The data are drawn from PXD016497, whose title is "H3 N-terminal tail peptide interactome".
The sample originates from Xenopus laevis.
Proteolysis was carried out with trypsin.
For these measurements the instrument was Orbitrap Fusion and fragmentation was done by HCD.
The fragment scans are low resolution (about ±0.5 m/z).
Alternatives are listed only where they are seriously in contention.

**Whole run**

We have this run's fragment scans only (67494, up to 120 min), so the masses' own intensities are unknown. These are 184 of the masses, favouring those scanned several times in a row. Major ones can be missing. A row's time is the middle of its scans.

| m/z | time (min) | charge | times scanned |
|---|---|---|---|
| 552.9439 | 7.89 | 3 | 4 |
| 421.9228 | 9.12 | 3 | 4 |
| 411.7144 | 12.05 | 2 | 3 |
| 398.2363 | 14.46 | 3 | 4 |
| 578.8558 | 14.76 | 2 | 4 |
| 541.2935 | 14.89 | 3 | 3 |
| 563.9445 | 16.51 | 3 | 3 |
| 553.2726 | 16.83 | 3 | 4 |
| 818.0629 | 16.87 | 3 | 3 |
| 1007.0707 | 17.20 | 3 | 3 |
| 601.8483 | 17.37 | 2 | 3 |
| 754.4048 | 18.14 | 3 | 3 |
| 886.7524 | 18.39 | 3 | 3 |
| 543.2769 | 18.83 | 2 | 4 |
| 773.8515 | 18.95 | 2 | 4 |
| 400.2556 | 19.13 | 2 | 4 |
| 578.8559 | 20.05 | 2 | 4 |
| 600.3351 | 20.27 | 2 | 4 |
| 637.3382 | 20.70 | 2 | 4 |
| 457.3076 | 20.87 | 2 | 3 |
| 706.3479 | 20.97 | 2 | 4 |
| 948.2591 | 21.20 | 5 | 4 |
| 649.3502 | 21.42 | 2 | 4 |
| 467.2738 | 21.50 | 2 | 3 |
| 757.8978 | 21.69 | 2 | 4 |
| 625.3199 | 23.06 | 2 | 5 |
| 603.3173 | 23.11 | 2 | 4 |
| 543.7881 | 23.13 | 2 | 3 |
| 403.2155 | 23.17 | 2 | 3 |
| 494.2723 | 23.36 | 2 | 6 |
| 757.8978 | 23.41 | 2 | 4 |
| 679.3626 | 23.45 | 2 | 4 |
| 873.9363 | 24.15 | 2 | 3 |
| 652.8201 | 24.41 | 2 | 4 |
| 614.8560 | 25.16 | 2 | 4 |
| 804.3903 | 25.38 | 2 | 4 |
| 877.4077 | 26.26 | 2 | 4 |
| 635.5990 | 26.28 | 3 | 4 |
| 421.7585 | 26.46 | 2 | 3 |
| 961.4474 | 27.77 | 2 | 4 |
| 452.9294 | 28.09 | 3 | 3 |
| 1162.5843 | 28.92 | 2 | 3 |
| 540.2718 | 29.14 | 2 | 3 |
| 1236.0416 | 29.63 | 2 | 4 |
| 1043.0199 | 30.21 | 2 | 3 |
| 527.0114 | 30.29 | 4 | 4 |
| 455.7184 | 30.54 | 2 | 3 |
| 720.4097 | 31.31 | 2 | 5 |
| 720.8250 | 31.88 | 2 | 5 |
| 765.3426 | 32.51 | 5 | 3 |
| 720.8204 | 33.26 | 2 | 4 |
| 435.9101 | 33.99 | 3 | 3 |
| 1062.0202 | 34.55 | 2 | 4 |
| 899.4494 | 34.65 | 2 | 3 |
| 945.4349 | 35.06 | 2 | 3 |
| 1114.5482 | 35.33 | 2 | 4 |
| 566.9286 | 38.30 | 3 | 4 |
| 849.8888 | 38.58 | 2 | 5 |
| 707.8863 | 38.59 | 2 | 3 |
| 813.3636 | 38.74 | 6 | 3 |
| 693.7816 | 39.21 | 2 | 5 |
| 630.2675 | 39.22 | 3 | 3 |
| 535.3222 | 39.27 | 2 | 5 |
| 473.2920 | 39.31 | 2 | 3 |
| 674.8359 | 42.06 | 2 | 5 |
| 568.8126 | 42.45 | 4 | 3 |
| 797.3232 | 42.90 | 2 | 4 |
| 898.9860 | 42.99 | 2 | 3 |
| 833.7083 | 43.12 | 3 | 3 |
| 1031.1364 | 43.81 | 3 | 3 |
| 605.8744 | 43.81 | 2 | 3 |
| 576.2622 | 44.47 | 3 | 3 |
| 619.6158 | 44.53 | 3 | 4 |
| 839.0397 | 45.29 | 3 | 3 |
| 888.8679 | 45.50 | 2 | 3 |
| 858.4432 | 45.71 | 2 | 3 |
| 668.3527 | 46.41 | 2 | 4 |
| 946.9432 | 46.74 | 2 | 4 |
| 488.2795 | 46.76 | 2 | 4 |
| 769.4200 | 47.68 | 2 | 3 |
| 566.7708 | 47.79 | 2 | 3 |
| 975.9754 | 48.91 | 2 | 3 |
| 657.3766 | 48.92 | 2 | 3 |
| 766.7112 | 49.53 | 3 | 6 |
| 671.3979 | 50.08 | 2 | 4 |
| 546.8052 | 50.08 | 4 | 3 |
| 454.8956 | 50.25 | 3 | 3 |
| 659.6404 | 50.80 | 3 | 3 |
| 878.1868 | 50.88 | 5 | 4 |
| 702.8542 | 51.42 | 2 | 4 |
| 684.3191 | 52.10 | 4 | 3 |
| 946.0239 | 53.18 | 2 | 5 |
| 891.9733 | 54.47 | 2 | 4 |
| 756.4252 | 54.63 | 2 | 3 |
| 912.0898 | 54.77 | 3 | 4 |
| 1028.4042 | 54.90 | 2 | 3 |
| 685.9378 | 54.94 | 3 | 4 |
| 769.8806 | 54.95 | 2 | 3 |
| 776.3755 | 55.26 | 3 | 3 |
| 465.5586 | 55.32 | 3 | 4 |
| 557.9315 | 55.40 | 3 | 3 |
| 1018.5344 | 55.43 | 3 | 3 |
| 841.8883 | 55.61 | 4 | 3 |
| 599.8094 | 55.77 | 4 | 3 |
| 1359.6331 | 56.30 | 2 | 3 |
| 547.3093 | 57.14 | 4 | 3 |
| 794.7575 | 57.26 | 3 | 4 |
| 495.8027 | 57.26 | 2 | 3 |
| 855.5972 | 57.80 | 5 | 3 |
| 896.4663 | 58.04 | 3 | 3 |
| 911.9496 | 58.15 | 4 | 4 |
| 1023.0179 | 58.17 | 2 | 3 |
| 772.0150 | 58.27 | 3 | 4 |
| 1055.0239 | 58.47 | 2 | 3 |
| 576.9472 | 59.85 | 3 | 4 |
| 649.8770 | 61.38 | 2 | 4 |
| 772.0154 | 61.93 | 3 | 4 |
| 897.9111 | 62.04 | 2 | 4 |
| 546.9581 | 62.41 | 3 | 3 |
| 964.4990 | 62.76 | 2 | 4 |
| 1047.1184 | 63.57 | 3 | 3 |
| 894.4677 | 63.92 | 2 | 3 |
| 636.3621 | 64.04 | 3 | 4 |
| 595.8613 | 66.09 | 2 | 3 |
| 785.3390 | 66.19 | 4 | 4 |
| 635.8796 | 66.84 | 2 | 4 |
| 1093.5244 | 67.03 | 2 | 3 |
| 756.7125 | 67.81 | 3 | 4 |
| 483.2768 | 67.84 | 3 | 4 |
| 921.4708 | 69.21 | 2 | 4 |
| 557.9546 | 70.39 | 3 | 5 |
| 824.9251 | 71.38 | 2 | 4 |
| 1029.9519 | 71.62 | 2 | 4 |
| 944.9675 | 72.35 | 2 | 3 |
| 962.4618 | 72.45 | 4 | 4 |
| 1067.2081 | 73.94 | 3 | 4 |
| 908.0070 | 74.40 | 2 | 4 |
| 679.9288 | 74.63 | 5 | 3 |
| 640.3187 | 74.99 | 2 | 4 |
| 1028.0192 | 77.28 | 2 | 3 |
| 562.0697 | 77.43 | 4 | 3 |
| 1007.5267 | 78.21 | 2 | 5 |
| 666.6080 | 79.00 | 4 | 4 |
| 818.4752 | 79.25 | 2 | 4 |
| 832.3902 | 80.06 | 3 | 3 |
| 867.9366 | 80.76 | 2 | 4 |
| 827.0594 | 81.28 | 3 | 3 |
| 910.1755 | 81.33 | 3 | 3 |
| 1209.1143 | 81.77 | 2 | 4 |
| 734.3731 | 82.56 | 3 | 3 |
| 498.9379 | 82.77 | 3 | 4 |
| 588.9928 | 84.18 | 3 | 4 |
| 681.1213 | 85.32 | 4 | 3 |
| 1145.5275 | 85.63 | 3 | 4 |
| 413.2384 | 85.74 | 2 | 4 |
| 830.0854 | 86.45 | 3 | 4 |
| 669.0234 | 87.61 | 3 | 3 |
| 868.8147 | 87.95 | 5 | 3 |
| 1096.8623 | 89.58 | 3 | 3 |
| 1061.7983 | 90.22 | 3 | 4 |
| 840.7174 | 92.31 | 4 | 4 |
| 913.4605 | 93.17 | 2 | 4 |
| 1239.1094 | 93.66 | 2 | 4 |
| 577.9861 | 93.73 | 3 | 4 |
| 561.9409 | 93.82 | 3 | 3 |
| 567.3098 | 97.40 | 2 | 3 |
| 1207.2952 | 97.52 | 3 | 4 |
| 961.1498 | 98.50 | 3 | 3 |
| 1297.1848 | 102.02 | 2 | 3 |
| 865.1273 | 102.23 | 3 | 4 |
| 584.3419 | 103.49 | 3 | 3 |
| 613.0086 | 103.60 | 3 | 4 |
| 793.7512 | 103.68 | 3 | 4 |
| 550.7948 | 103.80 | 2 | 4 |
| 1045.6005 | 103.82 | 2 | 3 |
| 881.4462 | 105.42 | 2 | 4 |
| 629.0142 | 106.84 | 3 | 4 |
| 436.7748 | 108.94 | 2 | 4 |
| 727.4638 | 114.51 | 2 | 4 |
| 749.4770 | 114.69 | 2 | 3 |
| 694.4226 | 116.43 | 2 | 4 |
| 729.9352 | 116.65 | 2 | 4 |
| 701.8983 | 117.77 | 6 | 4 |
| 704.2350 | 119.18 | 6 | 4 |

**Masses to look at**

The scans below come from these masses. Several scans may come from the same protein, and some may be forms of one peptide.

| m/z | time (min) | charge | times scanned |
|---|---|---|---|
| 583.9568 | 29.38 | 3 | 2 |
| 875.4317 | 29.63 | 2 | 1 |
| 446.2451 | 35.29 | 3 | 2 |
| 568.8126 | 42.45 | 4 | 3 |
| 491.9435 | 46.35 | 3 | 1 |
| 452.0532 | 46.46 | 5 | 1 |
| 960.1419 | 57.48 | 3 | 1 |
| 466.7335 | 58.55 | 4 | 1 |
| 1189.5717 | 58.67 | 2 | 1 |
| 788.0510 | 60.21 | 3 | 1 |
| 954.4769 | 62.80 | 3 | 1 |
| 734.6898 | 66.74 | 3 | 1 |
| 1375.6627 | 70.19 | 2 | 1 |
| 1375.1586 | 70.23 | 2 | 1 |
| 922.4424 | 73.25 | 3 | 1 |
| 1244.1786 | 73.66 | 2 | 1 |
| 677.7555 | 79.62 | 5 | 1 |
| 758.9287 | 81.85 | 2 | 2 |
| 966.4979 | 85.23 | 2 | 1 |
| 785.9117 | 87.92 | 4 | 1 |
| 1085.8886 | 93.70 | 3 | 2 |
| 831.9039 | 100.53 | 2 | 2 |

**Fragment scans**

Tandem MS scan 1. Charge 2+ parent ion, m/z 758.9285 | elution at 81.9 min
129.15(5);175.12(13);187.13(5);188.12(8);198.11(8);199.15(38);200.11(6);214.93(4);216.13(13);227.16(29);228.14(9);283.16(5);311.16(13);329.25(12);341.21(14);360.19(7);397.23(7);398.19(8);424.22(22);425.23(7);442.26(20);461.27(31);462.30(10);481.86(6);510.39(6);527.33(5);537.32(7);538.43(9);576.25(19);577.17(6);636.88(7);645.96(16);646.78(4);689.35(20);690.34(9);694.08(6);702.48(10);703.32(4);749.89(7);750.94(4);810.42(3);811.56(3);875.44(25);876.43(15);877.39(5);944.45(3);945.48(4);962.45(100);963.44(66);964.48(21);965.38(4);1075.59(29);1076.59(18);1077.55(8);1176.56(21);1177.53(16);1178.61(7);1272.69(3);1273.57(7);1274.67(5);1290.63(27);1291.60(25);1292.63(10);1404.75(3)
Annotated peaks: 175.12 y1+, 360.19 y3+, 461.27 y4+, 576.25 y5+, 689.35 y6+, 875.44 y7+, 962.45 y8+, 481.86 y8++, 1075.59 y9+, 1176.56 y10+, 1290.63 y11+, 645.96 y11++, 702.48 y12++, 227.16 b2+, 341.21 b3+, 442.26 b4+, 944.45 y8-H2O+, 945.48 y8-NH3+, 1272.69 y11-H2O+, 1273.57 y11-NH3+, 636.88 y11-H2O++, 424.22 b4-H2O+, 537.32 b5-H2O+, 810.42 b7-H2O+, 811.56 b7-NH3+, 199.15 a2+, 527.33 a5+, 538.43 y9++ or b5-NH3+, 749.89 prec-H2O++, 462.30 y4+ isotope, 577.17 y5+ isotope, 690.34 y6+ isotope, 876.43 y7+ isotope, 963.44 y8+ isotope, 1076.59 y9+ isotope, 1177.53 y10+ isotope, 1274.67 y11-NH3+ isotope, 1291.60 y11+ isotope
Best candidate: ILNTISWLDTGKR - 0.99

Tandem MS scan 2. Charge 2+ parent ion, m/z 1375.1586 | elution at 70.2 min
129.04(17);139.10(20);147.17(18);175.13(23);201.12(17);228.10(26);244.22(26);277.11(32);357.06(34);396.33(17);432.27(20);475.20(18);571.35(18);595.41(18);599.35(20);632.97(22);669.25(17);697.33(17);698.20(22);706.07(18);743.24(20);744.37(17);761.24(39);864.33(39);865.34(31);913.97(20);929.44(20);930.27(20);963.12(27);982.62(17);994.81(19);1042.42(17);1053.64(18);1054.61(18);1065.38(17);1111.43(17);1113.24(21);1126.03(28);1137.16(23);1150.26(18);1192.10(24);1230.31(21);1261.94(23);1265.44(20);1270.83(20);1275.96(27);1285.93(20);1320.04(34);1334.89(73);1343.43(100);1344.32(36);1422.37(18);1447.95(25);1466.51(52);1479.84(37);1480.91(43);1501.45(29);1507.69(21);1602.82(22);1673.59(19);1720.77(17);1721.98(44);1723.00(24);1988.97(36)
Annotated peaks: 175.13 y1+, 432.27 y3+, 864.33 y7+, 1265.44 y11+, 1507.69 y13+, 1721.98 y15+, 1988.97 y18+, 228.10 b2+, 761.24 b6+, 929.44 b8+, 1602.82 y14-H2O+, 357.06 b3-H2O+, 743.24 b6-H2O+, 1111.43 b10-H2O+, 1723.00 y15+ isotope
Best candidate: NIM[Oxidation]EKEPAVTIEIDATNPGYDAWR - 0.90

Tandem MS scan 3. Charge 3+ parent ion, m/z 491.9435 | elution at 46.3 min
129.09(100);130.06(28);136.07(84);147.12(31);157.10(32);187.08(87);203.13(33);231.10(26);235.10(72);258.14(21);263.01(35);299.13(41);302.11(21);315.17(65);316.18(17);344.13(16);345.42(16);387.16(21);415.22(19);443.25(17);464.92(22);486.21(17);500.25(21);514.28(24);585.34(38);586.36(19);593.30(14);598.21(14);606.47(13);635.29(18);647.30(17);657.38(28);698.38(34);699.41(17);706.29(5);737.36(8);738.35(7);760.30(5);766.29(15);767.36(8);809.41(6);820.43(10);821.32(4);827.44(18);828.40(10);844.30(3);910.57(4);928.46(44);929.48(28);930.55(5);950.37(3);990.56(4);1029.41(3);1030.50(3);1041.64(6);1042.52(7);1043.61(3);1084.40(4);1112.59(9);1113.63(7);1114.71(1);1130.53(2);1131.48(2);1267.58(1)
Annotated peaks: 147.12 y1+, 315.17 y3+, 443.25 y4+, 514.28 y5+, 258.14 y5++, 585.34 y6+, 698.38 y7+, 827.44 y8+, 928.46 y9+, 464.92 y9++, 1041.64 y10+, 1112.59 y11+, 606.47 y12++, 263.01 b2+, 647.30 b6+, 129.09 y1-H2O+, 809.41 y8-H2O+, 910.57 y9-H2O+, 344.13 b3-H2O+, 415.22 b4-H2O+, 235.10 a2+, 486.21 prec-H2O+++, 586.36 y6+ isotope, 699.41 y7+ isotope, 828.40 y8+ isotope, 929.48 y9+ isotope, 1113.63 y11+ isotope
Best candidate: MMVAITELAAKPAK - 0.99

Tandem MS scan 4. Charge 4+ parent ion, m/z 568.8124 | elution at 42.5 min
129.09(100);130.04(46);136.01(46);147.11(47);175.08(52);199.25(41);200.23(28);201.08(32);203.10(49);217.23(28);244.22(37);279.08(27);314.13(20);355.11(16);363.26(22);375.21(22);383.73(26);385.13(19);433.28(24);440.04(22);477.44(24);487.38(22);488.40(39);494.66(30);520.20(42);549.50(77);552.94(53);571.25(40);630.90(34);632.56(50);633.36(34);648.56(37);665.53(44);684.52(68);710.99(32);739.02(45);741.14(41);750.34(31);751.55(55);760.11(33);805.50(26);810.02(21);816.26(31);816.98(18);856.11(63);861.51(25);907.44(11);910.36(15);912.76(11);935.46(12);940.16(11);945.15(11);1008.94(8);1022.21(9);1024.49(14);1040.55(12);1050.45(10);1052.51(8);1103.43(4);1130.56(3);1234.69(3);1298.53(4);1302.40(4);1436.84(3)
Annotated peaks: 175.08 y1+, 201.08 y3++, 549.50 y9++, 433.28 y11+++, 684.52 y12++, 741.14 y13++, 494.66 y13+++, 805.50 y14++, 856.11 y15++, 571.25 y15+++, 912.76 y16++, 632.56 y17+++, 665.53 y18+++, 279.08 b2+, 810.02 b15++, 1040.55 b19-H2O++
Best candidate: MM[Oxidation]VAITELAAKPAKFPRPER - 0.50; M[Oxidation]MVAITELAAKPAKFPRPER - 0.50
Localization is not certain.

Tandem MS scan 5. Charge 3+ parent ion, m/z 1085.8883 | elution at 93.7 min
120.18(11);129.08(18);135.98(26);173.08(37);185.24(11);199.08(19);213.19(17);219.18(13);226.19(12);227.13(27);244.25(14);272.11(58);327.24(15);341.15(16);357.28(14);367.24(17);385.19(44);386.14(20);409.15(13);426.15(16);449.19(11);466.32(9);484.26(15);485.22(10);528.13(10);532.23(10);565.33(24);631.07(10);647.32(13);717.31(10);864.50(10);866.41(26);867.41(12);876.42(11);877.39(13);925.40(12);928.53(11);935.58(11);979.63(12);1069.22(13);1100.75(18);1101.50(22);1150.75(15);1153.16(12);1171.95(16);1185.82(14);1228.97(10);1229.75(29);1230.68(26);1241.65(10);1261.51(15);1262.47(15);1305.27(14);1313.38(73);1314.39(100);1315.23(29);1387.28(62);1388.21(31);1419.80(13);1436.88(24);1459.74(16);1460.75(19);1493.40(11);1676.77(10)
Annotated peaks: 647.32 y6+, 877.39 y8+, 1101.50 y10+, 1261.51 y12+, 1100.75 y20++, 1185.82 y22++, 1228.97 y23++, 1313.38 y25++, 173.08 b2+, 272.11 b3+, 385.19 b4+, 484.26 b5+, 1305.27 b25++, 129.08 y1-H2O+, 367.24 b4-H2O+, 466.32 b5-H2O+, 1069.22 b21-H2O++, 357.28 a4+, 244.25 a3+ or y2-H2O+, 120.18 immonium F
Best candidate: TAVLVFPASAVWQGLQVQVGCHSDDLGSKDK - 0.90

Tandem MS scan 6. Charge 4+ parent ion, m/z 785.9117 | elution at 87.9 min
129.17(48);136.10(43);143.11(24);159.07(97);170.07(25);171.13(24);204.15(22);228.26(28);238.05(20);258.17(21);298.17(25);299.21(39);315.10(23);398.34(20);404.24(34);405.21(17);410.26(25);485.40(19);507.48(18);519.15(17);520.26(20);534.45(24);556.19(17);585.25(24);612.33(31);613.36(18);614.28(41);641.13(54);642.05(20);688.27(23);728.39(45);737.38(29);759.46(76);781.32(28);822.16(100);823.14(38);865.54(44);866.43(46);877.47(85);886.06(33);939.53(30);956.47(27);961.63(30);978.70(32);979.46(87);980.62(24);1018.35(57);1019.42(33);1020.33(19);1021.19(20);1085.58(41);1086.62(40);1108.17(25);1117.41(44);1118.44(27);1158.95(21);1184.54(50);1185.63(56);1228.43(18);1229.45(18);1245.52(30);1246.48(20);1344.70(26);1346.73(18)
Annotated peaks: 404.24 y4+, 519.15 y5+, 1018.35 y10+, 1117.41 y11+, 1245.52 y12+, 1344.70 y13+, 822.16 y16++, 886.06 y17++, 979.46 y18++, 612.33 b6+, 759.46 b7+, 1085.58 b11+, 1184.54 b12+, 1228.43 y12-NH3+, 939.53 b18-H2O++, 781.32 prec-H2O++++, 159.07 immonium W, 1019.42 y10+ isotope, 1118.44 y11+ isotope, 1246.48 y12+ isotope
Best candidate: KTAVLVFPASAVWQGLQVQVGCHSDDLGSK - 0.90

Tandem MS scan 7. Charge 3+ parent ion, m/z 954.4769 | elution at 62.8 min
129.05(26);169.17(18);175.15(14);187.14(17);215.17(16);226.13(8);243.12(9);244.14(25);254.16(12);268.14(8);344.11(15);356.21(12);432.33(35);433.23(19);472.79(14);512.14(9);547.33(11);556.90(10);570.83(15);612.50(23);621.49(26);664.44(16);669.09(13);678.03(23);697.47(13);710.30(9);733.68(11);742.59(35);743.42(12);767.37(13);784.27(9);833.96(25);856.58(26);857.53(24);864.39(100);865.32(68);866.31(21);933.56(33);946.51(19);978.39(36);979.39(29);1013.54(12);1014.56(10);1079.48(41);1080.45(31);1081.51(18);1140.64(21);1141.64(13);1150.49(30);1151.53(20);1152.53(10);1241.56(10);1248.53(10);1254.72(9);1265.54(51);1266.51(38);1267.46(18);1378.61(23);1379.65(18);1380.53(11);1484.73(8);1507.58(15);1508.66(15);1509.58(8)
Against scan 2, the neutral mass is about 112.11 Da heavier. The peaks in common include that scan's y1+, y3+, y7+, y11+ and y13+.
Annotated peaks: 175.15 y1+, 432.33 y3+, 547.33 y4+, 710.30 y5+, 767.37 y6+, 864.39 y7+, 978.39 y8+, 1079.48 y9+, 1150.49 y10+, 1265.54 y11+, 1378.61 y12+, 1507.58 y13+, 946.51 y17++, 243.12 b2+, 356.21 b3+, 244.14 b4++, 1140.64 b10+, 570.83 b10++, 1241.56 b11+, 621.49 b11++, 678.03 b12++, 742.59 b13++, 856.58 b15++, 344.11 y2-NH3+, 1248.53 y11-NH3+, 226.13 b2-NH3+, 669.09 b12-H2O++, 933.56 b17-H2O++, 215.17 a2+, 1013.54 a9+, 865.32 y7+ isotope, 1080.45 y9+ isotope, 1141.64 b10+ isotope, 1151.53 y10+ isotope, 1266.51 y11+ isotope, 1379.65 y12+ isotope, 1508.66 y13+ isotope
Best candidate: KNIMEKEPAVTIEIDATNPGYDAWR - 0.99

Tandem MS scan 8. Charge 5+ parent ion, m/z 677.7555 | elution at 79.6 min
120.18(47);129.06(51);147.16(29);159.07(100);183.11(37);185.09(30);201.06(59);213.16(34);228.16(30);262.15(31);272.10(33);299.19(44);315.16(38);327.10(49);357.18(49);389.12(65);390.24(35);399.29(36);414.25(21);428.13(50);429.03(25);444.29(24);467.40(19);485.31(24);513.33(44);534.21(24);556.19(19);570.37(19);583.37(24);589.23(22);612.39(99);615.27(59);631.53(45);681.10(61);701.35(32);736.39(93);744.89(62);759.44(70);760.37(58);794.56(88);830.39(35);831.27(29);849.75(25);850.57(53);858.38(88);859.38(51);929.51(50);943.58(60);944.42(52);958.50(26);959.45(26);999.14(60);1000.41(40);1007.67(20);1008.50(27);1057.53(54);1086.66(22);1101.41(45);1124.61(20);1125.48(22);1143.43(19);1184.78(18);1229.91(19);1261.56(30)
Annotated peaks: 147.16 y1+, 262.15 y2+, 534.21 y5+, 1101.41 y10+, 1261.56 y12+, 794.56 y15++, 858.38 y16++, 943.58 y18++, 1007.67 y19++, 513.33 b5+, 612.39 b6+, 759.44 b7+, 1184.78 b12+, 129.06 y1-H2O+, 485.31 a5+, 120.18 immonium F, 159.07 immonium W
Best candidate: KTAVLVFPASAVWQGLQVQVGCHSDDLGSKDK as its M+1 isotope - 0.99

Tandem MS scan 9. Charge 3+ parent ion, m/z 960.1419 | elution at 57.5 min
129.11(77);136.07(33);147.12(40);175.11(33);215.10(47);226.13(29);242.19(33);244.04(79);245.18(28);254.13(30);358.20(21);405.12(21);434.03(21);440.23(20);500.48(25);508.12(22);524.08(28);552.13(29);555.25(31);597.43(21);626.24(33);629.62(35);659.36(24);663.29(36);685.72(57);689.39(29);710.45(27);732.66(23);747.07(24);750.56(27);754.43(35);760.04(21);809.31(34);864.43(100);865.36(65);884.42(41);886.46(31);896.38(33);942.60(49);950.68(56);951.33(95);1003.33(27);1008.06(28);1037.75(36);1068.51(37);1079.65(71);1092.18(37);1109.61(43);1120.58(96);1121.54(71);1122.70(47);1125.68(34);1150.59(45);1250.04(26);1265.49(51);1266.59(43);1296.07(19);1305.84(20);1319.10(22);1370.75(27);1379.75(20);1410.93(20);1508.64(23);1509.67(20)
Annotated peaks: 175.11 y1+, 710.45 y5+, 864.43 y7+, 1079.65 y9+, 1150.59 y10+, 1265.49 y11+, 754.43 y13++, 629.62 b11++, 1370.75 b12+, 685.72 b12++, 750.56 b13++, 950.68 b17++, 226.13 b2-NH3+, 215.10 a2+, 136.07 immonium Y, 865.36 y7+ isotope, 1266.59 y11+ isotope
Best candidate: KNIM[Oxidation]EKEPAVTIEIDATNPGYDAWR as its M+1 isotope - 0.90

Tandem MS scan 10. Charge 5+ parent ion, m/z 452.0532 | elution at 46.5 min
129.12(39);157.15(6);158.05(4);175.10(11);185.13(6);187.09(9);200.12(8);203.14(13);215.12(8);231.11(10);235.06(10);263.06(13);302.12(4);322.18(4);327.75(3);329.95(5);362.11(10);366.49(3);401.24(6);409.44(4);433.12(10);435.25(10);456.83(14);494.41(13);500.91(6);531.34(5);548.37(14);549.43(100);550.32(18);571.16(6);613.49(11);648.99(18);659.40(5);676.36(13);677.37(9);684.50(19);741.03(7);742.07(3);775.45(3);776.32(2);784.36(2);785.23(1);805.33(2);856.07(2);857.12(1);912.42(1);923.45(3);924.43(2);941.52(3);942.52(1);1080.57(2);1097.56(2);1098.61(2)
Against scan 3, the neutral mass is about 782.42 Da heavier. Recurring here: scan 3's b2+. Shifted by that mass, divided by the ion's charge: scan 3's y3+ to 1097.56 (y9+ here), y5++ to 648.99 (y11++ here), y9++ to 856.07 (y15++ here).
Annotated peaks: 175.10 y1+, 327.75 y5++, 500.91 y8++, 1097.56 y9+, 549.43 y9++, 613.49 y10++, 409.44 y10+++, 648.99 y11++, 684.50 y12++, 456.83 y12+++, 741.03 y13++, 494.41 y13+++, 856.07 y15++, 263.06 b2+, 362.11 b3+, 433.12 b4+, 157.15 y1-H2O+, 784.36 y6-NH3+, 235.06 a2+, 785.23 y6-NH3+ isotope, 1098.61 y9+ isotope
Best candidate: MMVAITELAAKPAKFPRPER - 0.99

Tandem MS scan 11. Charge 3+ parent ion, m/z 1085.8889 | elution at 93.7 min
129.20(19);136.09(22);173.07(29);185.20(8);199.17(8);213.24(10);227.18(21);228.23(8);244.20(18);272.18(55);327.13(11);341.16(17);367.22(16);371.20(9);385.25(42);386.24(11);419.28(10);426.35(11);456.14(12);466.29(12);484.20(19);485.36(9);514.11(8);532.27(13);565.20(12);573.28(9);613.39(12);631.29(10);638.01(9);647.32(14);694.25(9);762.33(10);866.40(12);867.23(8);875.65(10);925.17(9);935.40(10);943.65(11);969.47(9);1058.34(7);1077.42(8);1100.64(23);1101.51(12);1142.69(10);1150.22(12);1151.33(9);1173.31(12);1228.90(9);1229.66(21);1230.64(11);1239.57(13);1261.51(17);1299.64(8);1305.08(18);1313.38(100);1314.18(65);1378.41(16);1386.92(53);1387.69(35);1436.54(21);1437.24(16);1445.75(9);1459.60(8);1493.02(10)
Same precursor as scan 5 and at about the same time. Shared peaks include that scan's b4+, b5+, b25++, y6+, y10+, y12+, y20++ and y25++.
Annotated peaks: 647.32 y6+, 762.33 y7+, 1101.51 y10+, 1261.51 y12+, 943.65 y18++, 1100.64 y20++, 1150.22 y21++, 1313.38 y25++, 1386.92 y26++, 1436.54 y27++, 1493.02 y28++, 173.07 b2+, 272.18 b3+, 385.25 b4+, 484.20 b5+, 1305.08 b25++, 367.22 b4-H2O+, 466.29 b5-H2O+, 613.39 b6-H2O+, 244.20 a3+ or y2-H2O+, 631.29 b6+ or y12++, 386.24 b4+ isotope
Best candidate: TAVLVFPASAVWQGLQVQVGCHSDDLGSKDK - 0.90

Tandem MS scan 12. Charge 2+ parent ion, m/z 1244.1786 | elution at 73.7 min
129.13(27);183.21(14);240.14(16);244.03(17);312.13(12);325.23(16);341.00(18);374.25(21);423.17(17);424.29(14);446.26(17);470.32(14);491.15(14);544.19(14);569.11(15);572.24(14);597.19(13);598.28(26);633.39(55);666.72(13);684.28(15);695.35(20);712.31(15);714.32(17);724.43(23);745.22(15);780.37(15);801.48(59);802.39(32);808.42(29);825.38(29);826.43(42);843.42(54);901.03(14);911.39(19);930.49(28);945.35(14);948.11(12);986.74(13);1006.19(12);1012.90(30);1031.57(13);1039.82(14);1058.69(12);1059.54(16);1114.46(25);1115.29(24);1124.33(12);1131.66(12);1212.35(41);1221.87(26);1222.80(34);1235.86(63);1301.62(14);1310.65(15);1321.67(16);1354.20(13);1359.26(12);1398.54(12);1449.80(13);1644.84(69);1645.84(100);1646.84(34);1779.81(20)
Annotated peaks: 423.17 y3+, 633.39 y5+, 801.48 y7+, 930.49 y8+, 1058.69 y10+, 1644.84 y15+, 572.24 b5+, 843.42 b8+, 129.13 y1-H2O+, 1006.19 y19-H2O++, 240.14 b2-H2O+, 712.31 b7-H2O+, 825.38 b8-H2O+, 826.43 b8-NH3+, 802.39 y7+ isotope
Best candidate: EKSNLGTIPVQVYGAEPAPIYIK - 0.99

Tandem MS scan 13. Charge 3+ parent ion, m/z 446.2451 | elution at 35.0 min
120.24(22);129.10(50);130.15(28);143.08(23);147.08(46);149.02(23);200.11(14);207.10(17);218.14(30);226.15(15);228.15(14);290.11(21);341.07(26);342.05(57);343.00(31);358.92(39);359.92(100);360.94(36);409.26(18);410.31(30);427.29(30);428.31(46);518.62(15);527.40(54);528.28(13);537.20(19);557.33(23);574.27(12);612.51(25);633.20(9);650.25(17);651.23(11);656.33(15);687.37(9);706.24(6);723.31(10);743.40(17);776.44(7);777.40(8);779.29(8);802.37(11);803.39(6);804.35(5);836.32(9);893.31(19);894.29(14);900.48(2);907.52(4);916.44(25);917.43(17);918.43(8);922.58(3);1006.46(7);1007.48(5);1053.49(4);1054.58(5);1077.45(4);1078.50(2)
Annotated peaks: 147.08 y1+, 218.14 y2+, 574.27 y5+, 687.37 y6+, 802.37 y7+, 916.44 y8+, 1053.49 y9+, 527.40 y9++, 612.51 y11++, 650.25 b6+, 1006.46 b9+, 129.10 y1-H2O+, 200.11 y2-H2O+, 427.29 y4-H2O+, 557.33 y5-NH3+, 143.08 a2+, 803.39 y7+ isotope, 917.43 y8+ isotope, 1007.48 b9+ isotope
Best candidate: IGIHNDLENLAK - 0.99

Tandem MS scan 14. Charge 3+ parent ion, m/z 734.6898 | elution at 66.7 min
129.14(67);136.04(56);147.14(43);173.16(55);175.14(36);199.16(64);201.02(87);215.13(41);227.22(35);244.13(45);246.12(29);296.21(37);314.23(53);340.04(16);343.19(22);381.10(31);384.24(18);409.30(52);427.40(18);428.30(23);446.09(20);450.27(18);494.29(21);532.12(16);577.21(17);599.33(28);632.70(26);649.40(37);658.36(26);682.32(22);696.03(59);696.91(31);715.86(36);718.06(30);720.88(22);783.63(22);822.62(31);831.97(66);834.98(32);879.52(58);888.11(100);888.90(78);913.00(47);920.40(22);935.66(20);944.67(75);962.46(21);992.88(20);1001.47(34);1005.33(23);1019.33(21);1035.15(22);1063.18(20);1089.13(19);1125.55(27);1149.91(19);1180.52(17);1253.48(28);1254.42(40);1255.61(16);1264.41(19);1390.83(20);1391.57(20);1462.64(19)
Annotated peaks: 147.14 y1+, 1125.55 y10+, 1254.42 y11+, 1391.57 y12+, 696.03 y12++, 1462.64 y13+, 831.97 y15++, 1001.47 y18++, 201.02 b2+, 314.23 b3+, 427.40 b4+, 129.14 y1-H2O+, 296.21 b3-H2O+, 409.30 b4-H2O+, 962.46 b18-H2O++, 173.16 a2+, 599.33 a6+, 920.40 b17++ or a9+, 1255.61 y11+ isotope
Best candidate: EALILSLAHETCSVNQECNK - 0.99

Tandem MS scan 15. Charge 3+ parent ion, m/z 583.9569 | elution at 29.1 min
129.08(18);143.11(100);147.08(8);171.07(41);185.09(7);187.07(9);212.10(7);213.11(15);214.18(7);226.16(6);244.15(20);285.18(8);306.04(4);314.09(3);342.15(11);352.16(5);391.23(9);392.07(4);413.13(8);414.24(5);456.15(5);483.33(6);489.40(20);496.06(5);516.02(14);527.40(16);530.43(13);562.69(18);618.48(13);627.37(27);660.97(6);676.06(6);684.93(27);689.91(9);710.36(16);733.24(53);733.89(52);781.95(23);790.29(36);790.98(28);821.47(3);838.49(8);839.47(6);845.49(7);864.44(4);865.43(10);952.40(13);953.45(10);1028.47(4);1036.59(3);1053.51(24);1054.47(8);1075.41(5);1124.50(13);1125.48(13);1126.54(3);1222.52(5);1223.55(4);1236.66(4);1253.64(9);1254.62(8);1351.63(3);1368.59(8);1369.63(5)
Annotated peaks: 147.08 y1+, 244.15 y2+, 391.23 y3+, 710.36 y5+, 838.49 y6+, 952.40 y7+, 1053.51 y8+, 527.40 y8++, 1124.50 y9+, 562.69 y9++, 1253.64 y10+, 627.37 y10++, 1368.59 y11+, 684.93 y11++, 733.24 y12++, 489.40 y12+++, 790.29 y13++, 171.07 b2+, 285.18 b3+, 129.08 y1-H2O+, 226.16 y2-H2O+, 821.47 y6-NH3+, 1236.66 y10-NH3+, 618.48 y10-H2O++, 1351.63 y11-NH3+, 143.11 a2+, 953.45 y7+ isotope, 1054.47 y8+ isotope, 1254.62 y10+ isotope, 1369.63 y11+ isotope
Best candidate: AVNPDEATNQYRFPK - 0.99

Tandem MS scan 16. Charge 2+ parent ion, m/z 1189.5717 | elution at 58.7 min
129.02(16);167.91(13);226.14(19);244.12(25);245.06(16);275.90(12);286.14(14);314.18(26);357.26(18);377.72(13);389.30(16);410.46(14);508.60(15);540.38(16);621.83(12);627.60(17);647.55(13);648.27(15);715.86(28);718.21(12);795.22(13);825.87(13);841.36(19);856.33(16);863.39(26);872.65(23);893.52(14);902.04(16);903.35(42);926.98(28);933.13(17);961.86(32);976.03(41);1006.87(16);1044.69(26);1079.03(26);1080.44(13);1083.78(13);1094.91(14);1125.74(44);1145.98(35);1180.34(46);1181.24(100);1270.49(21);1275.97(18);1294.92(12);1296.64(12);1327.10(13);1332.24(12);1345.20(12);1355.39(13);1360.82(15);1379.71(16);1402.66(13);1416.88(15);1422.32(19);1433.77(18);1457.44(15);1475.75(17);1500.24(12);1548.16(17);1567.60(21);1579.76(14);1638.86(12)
Against scan 14, this peptide measures about 176.08 Da heavier. Shared peaks include scan 14's b3+. Moved by the same mass: scan 14's y12+ to 1567.60 (y13+ here), y13+ to 1638.86 (y14+ here).
Annotated peaks: 389.30 y3+, 863.39 y7+, 715.86 y12++, 1567.60 y13+, 1638.86 y14+, 314.18 b3+, 540.38 b5+, 627.60 b6+, 129.02 y1-H2O+, 286.14 a3+, 1180.34 prec-H2O++
Best candidate: EALILSLAHETC[Trioxidation]SVNQECNKK - 0.60; EALILSLAHETCSVNQEC[Trioxidation]NKK - 0.15
Localization is not certain.

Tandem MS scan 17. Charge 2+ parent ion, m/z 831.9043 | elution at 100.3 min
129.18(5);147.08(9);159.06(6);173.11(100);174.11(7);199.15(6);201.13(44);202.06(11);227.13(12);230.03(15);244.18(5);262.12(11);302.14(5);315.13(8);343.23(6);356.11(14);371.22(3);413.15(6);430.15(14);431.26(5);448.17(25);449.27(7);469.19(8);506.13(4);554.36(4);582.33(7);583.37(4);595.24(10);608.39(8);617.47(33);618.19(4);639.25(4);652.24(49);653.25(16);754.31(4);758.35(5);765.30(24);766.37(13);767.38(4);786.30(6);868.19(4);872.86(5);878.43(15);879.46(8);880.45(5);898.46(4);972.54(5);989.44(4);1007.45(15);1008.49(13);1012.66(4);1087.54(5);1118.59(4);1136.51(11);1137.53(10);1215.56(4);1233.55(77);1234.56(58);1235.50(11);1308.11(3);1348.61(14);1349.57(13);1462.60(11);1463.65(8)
Annotated peaks: 147.08 y1+, 262.12 y2+, 448.17 y3+, 595.24 y4+, 652.24 y5+, 765.30 y6+, 878.43 y7+, 1007.45 y8+, 1136.51 y9+, 1233.55 y10+, 617.47 y10++, 1348.61 y11+, 1462.60 y12+, 201.13 b2+, 315.13 b3+, 430.15 b4+, 898.46 b8+, 129.18 y1-H2O+, 244.18 y2-H2O+, 989.44 y8-H2O+, 1118.59 y9-H2O+, 608.39 y10-H2O++, 413.15 b4-NH3+, 639.25 b6-NH3+, 173.11 a2+, 159.06 immonium W, 431.26 b4+ isotope, 449.27 y3+ isotope, 653.25 y5+ isotope, 766.37 y6+ isotope, 879.46 y7+ isotope, 1137.53 y9+ isotope, 1234.56 y10+ isotope, 1349.57 y11+ isotope, 1463.65 y12+ isotope
Best candidate: SLNDPEELLGFWDK - 0.99

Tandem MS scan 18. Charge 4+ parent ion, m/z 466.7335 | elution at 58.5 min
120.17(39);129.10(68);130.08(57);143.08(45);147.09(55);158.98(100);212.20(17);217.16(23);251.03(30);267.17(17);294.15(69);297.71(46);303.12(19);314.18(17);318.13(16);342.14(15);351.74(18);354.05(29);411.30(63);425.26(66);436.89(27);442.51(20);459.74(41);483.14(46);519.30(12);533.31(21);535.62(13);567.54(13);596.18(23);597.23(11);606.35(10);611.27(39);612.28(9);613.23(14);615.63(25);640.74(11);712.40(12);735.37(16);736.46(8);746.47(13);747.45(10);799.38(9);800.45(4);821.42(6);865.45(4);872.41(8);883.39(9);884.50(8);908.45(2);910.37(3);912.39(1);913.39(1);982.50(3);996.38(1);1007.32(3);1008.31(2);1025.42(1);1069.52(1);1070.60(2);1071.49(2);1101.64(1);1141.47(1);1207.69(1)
Annotated peaks: 147.09 y1+, 294.15 y2+, 425.26 y3+, 611.27 y4+, 712.40 y5+, 799.38 y6+, 217.16 b2+, 354.05 b3+, 483.14 b4+, 596.18 b5+, 821.42 b7+, 411.30 b7++, 459.74 b8++, 533.31 b9++, 129.10 y1-H2O+, 120.17 immonium F, 158.98 immonium W, 597.23 b5+ isotope, 612.28 y4+ isotope, 800.45 y6+ isotope
Best candidate: SEHELKPPFSTWMFK - 0.99

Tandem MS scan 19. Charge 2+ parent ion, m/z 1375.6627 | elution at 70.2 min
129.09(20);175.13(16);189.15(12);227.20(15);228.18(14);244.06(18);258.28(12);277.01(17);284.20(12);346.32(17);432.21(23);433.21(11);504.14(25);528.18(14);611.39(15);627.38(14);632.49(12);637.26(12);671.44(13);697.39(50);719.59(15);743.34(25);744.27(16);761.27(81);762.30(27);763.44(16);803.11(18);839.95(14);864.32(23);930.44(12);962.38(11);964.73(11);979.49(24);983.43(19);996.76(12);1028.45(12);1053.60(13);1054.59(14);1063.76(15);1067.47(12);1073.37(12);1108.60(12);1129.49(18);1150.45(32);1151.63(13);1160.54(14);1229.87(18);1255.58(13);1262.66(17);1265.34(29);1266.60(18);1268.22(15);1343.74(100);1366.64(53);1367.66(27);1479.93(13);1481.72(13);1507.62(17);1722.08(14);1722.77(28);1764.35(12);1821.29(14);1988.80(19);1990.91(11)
Annotated peaks: 175.13 y1+, 432.21 y3+, 864.32 y7+, 1150.45 y10+, 1265.34 y11+, 1507.62 y13+, 1988.80 y18+, 504.14 b4+, 761.27 b6+, 1028.45 b9+, 1129.49 b10+, 743.34 b6-H2O+, 762.30 b6+ isotope, 1151.63 y10+ isotope
Best candidate: NIM[Oxidation]EKEPAVTIEIDATNPGYDAWR as its M+1 isotope - 0.98

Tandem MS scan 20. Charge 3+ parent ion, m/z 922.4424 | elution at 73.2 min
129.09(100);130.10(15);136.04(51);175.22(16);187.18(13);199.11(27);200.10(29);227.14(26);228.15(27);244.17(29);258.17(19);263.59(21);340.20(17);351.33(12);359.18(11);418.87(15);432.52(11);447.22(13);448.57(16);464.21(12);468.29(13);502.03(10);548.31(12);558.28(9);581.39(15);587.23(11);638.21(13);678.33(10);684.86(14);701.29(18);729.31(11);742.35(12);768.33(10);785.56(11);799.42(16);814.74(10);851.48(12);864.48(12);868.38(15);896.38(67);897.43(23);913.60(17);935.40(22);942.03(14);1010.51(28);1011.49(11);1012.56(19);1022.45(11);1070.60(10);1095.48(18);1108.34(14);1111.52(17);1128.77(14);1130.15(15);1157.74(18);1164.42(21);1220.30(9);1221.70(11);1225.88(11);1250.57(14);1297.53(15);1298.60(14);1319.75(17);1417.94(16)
Annotated peaks: 175.22 y1+, 464.21 y3+, 742.35 y5+, 799.42 y6+, 896.38 y7+, 1010.51 y8+, 1111.52 y9+, 1297.53 y11+, 228.15 b2+, 359.18 b3+, 913.60 b8+, 678.33 b12++, 935.40 b17++, 447.22 y3-NH3+, 200.10 a2+, 1012.56 b9+ or b19++, 136.04 immonium Y, 897.43 y7+ isotope, 1011.49 y8+ isotope, 1298.60 y11+ isotope
Best candidate: NIMEKEPAVTIEIDATNPGYDAW[Dioxidation]R - 0.85

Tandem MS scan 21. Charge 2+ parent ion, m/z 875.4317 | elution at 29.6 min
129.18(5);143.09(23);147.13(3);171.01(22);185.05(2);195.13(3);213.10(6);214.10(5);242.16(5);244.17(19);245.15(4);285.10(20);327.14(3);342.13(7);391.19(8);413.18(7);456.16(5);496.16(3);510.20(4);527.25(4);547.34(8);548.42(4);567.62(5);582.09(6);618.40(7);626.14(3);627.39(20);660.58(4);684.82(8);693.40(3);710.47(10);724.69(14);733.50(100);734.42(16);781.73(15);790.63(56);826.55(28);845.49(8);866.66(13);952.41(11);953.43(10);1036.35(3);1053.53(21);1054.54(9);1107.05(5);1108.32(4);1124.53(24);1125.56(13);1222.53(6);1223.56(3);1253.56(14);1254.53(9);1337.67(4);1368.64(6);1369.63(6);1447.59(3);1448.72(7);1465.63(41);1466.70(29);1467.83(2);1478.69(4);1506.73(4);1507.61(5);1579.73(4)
The same neutral mass as scan 15, in a different charge state and at about the same time. Recurring here: that scan's y8++, y9+, y10+, y10++, y11+, y11++, y12++ and y13++.
Annotated peaks: 147.13 y1+, 244.17 y2+, 391.19 y3+, 547.34 y4+, 710.47 y5+, 952.41 y7+, 1053.53 y8+, 527.25 y8++, 1124.53 y9+, 1253.56 y10+, 627.39 y10++, 1368.64 y11+, 684.82 y11++, 1465.63 y12+, 733.50 y12++, 1579.73 y13+, 790.63 y13++, 171.01 b2+, 285.10 b3+, 626.14 b6+, 1506.73 b13+, 129.18 y1-H2O+, 693.40 y5-NH3+, 618.40 y10-H2O++, 1447.59 y12-H2O+, 1448.72 y12-NH3+, 143.09 a2+, 1478.69 a13+, 866.66 prec-H2O++, 1054.54 y8+ isotope, 1125.56 y9+ isotope, 1254.53 y10+ isotope, 1369.63 y11+ isotope, 1466.70 y12+ isotope
Best candidate: AVNPDEATNQYRFPK - 0.99

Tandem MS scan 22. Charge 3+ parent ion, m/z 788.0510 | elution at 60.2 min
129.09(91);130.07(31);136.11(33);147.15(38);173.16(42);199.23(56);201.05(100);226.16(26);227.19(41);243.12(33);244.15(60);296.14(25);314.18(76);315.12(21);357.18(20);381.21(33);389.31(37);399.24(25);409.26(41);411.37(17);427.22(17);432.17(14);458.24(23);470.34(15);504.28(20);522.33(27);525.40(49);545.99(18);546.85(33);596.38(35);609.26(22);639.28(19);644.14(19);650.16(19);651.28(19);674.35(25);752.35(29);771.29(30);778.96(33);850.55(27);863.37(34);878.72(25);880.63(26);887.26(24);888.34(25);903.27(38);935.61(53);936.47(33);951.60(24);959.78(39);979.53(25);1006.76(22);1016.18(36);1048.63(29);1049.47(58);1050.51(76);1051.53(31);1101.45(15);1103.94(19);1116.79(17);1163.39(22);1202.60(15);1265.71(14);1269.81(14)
Annotated peaks: 147.15 y1+, 389.31 y3+, 863.37 y7+, 432.17 y7++, 1049.47 y9+, 525.40 y9++, 201.05 b2+, 314.18 b3+, 427.22 b4+, 129.09 y1-H2O+, 296.14 b3-H2O+, 409.26 b4-H2O+, 522.33 b5-H2O+, 609.26 b6-H2O+, 173.16 a2+, 399.24 a4+
Best candidate: EALILSLAHETC[Dioxidation]SVNQECNKK - 0.35

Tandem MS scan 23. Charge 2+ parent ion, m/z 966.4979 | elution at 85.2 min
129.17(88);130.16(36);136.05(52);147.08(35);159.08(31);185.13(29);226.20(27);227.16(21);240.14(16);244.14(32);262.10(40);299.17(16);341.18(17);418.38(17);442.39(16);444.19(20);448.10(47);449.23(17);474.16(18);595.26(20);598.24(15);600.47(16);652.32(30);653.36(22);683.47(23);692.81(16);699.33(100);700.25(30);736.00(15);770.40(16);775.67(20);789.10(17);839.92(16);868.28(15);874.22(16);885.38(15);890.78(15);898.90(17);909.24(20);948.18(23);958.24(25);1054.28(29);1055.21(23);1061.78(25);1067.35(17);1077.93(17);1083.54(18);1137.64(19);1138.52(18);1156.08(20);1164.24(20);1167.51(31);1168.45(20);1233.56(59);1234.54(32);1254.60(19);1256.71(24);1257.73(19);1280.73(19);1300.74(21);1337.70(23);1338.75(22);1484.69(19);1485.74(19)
Relative to scan 17, this peptide measures about 269.19 Da heavier. Shared peaks include that scan's y1+, y2+, y3+, y4+, y5+ and y10+. Shifted by that mass: scan 17's b4+ to 699.33 (b6+ here), b8+ to 1167.51 (b10+ here).
Annotated peaks: 147.08 y1+, 262.10 y2+, 448.10 y3+, 595.26 y4+, 652.32 y5+, 1233.56 y10+, 699.33 b6+, 1167.51 b10+, 1280.73 b11+, 1337.70 b12+, 1484.69 b13+, 129.17 y1-H2O+, 159.08 immonium W, 449.23 y3+ isotope, 700.25 b6+ isotope, 1168.45 b10+ isotope, 1234.54 y10+ isotope, 1338.75 b12+ isotope, 1485.74 b13+ isotope
Best candidate: IRSLNDPEELLGFWDK - 0.99

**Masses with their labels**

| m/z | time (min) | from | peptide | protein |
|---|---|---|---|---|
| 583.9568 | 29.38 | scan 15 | AVNPDEATNQYRFPK | TRPM8 channel-associated factor homolog (A0A1L8GZZ1) |
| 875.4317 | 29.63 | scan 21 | AVNPDEATNQYRFPK | TRPM8 channel-associated factor homolog (A0A1L8GZZ1) |
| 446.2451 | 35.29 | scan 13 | IGIHNDLENLAK | TRPM8 channel-associated factor homolog (A0A1L8GZZ1) |
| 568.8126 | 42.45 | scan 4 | MM[Oxidation]VAITELAAKPAKFPRPER (site uncertain) | TRPM8 channel-associated factor homolog (A0A1L8GZZ1) |
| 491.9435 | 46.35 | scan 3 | MMVAITELAAKPAK | TRPM8 channel-associated factor homolog (A0A1L8GZZ1) |
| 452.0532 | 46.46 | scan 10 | MMVAITELAAKPAKFPRPER | TRPM8 channel-associated factor homolog (A0A1L8GZZ1) |
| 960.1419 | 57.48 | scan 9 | KNIM[Oxidation]EKEPAVTIEIDATNPGYDAWR as its M+1 isotope | TRPM8 channel-associated factor homolog (A0A1L8GZZ1) |
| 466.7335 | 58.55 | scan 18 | SEHELKPPFSTWMFK | TRPM8 channel-associated factor homolog (A0A1L8GZZ1) |
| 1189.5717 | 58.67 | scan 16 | EALILSLAHETC[Trioxidation]SVNQECNKK (uncertain) | TRPM8 channel-associated factor homolog (A0A1L8GZZ1), if the peptide is right |
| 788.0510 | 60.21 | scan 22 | EALILSLAHETC[Dioxidation]SVNQECNKK (only a guess) | TRPM8 channel-associated factor homolog (A0A1L8GZZ1), if the peptide is right |
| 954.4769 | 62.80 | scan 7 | KNIMEKEPAVTIEIDATNPGYDAWR | TRPM8 channel-associated factor homolog (A0A1L8GZZ1) |
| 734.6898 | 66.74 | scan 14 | EALILSLAHETCSVNQECNK | TRPM8 channel-associated factor homolog (A0A1L8GZZ1) |
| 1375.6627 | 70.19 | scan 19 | NIM[Oxidation]EKEPAVTIEIDATNPGYDAWR as its M+1 isotope | TRPM8 channel-associated factor homolog (A0A1L8GZZ1) |
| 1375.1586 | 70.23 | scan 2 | NIM[Oxidation]EKEPAVTIEIDATNPGYDAWR | TRPM8 channel-associated factor homolog (A0A1L8GZZ1) |
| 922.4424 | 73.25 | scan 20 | NIMEKEPAVTIEIDATNPGYDAW[Dioxidation]R | TRPM8 channel-associated factor homolog (A0A1L8GZZ1) |
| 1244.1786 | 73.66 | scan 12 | EKSNLGTIPVQVYGAEPAPIYIK | TRPM8 channel-associated factor homolog (A0A1L8GZZ1) |
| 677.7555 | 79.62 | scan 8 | KTAVLVFPASAVWQGLQVQVGCHSDDLGSKDK as its M+1 isotope | TRPM8 channel-associated factor homolog (A0A1L8GZZ1) |
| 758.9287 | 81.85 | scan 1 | ILNTISWLDTGKR | TRPM8 channel-associated factor homolog (A0A1L8GZZ1) |
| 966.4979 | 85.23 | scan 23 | IRSLNDPEELLGFWDK | TRPM8 channel-associated factor homolog (A0A1L8GZZ1) |
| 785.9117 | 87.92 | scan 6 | KTAVLVFPASAVWQGLQVQVGCHSDDLGSK | TRPM8 channel-associated factor homolog (A0A1L8GZZ1) |
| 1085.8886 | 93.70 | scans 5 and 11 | TAVLVFPASAVWQGLQVQVGCHSDDLGSKDK | TRPM8 channel-associated factor homolog (A0A1L8GZZ1) |
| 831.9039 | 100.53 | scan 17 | SLNDPEELLGFWDK | TRPM8 channel-associated factor homolog (A0A1L8GZZ1) |

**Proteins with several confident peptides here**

- Scans 1, 2, 3, 4, 5, 6, 7, 8, 9, 10, 11, 12, 13, 14, 15, 17, 18, 19, 20, 21 and 23: 15 peptides of TRPM8 channel-associated factor homolog (LOC108711268, A0A1L8GZZ1). These scans cover residues 281-293, 296-307, 398-412, 423-437, 485-529, 539-570, 604-626 and 662-697 of its 904 residues. Scans 16 and 22 may belong here too.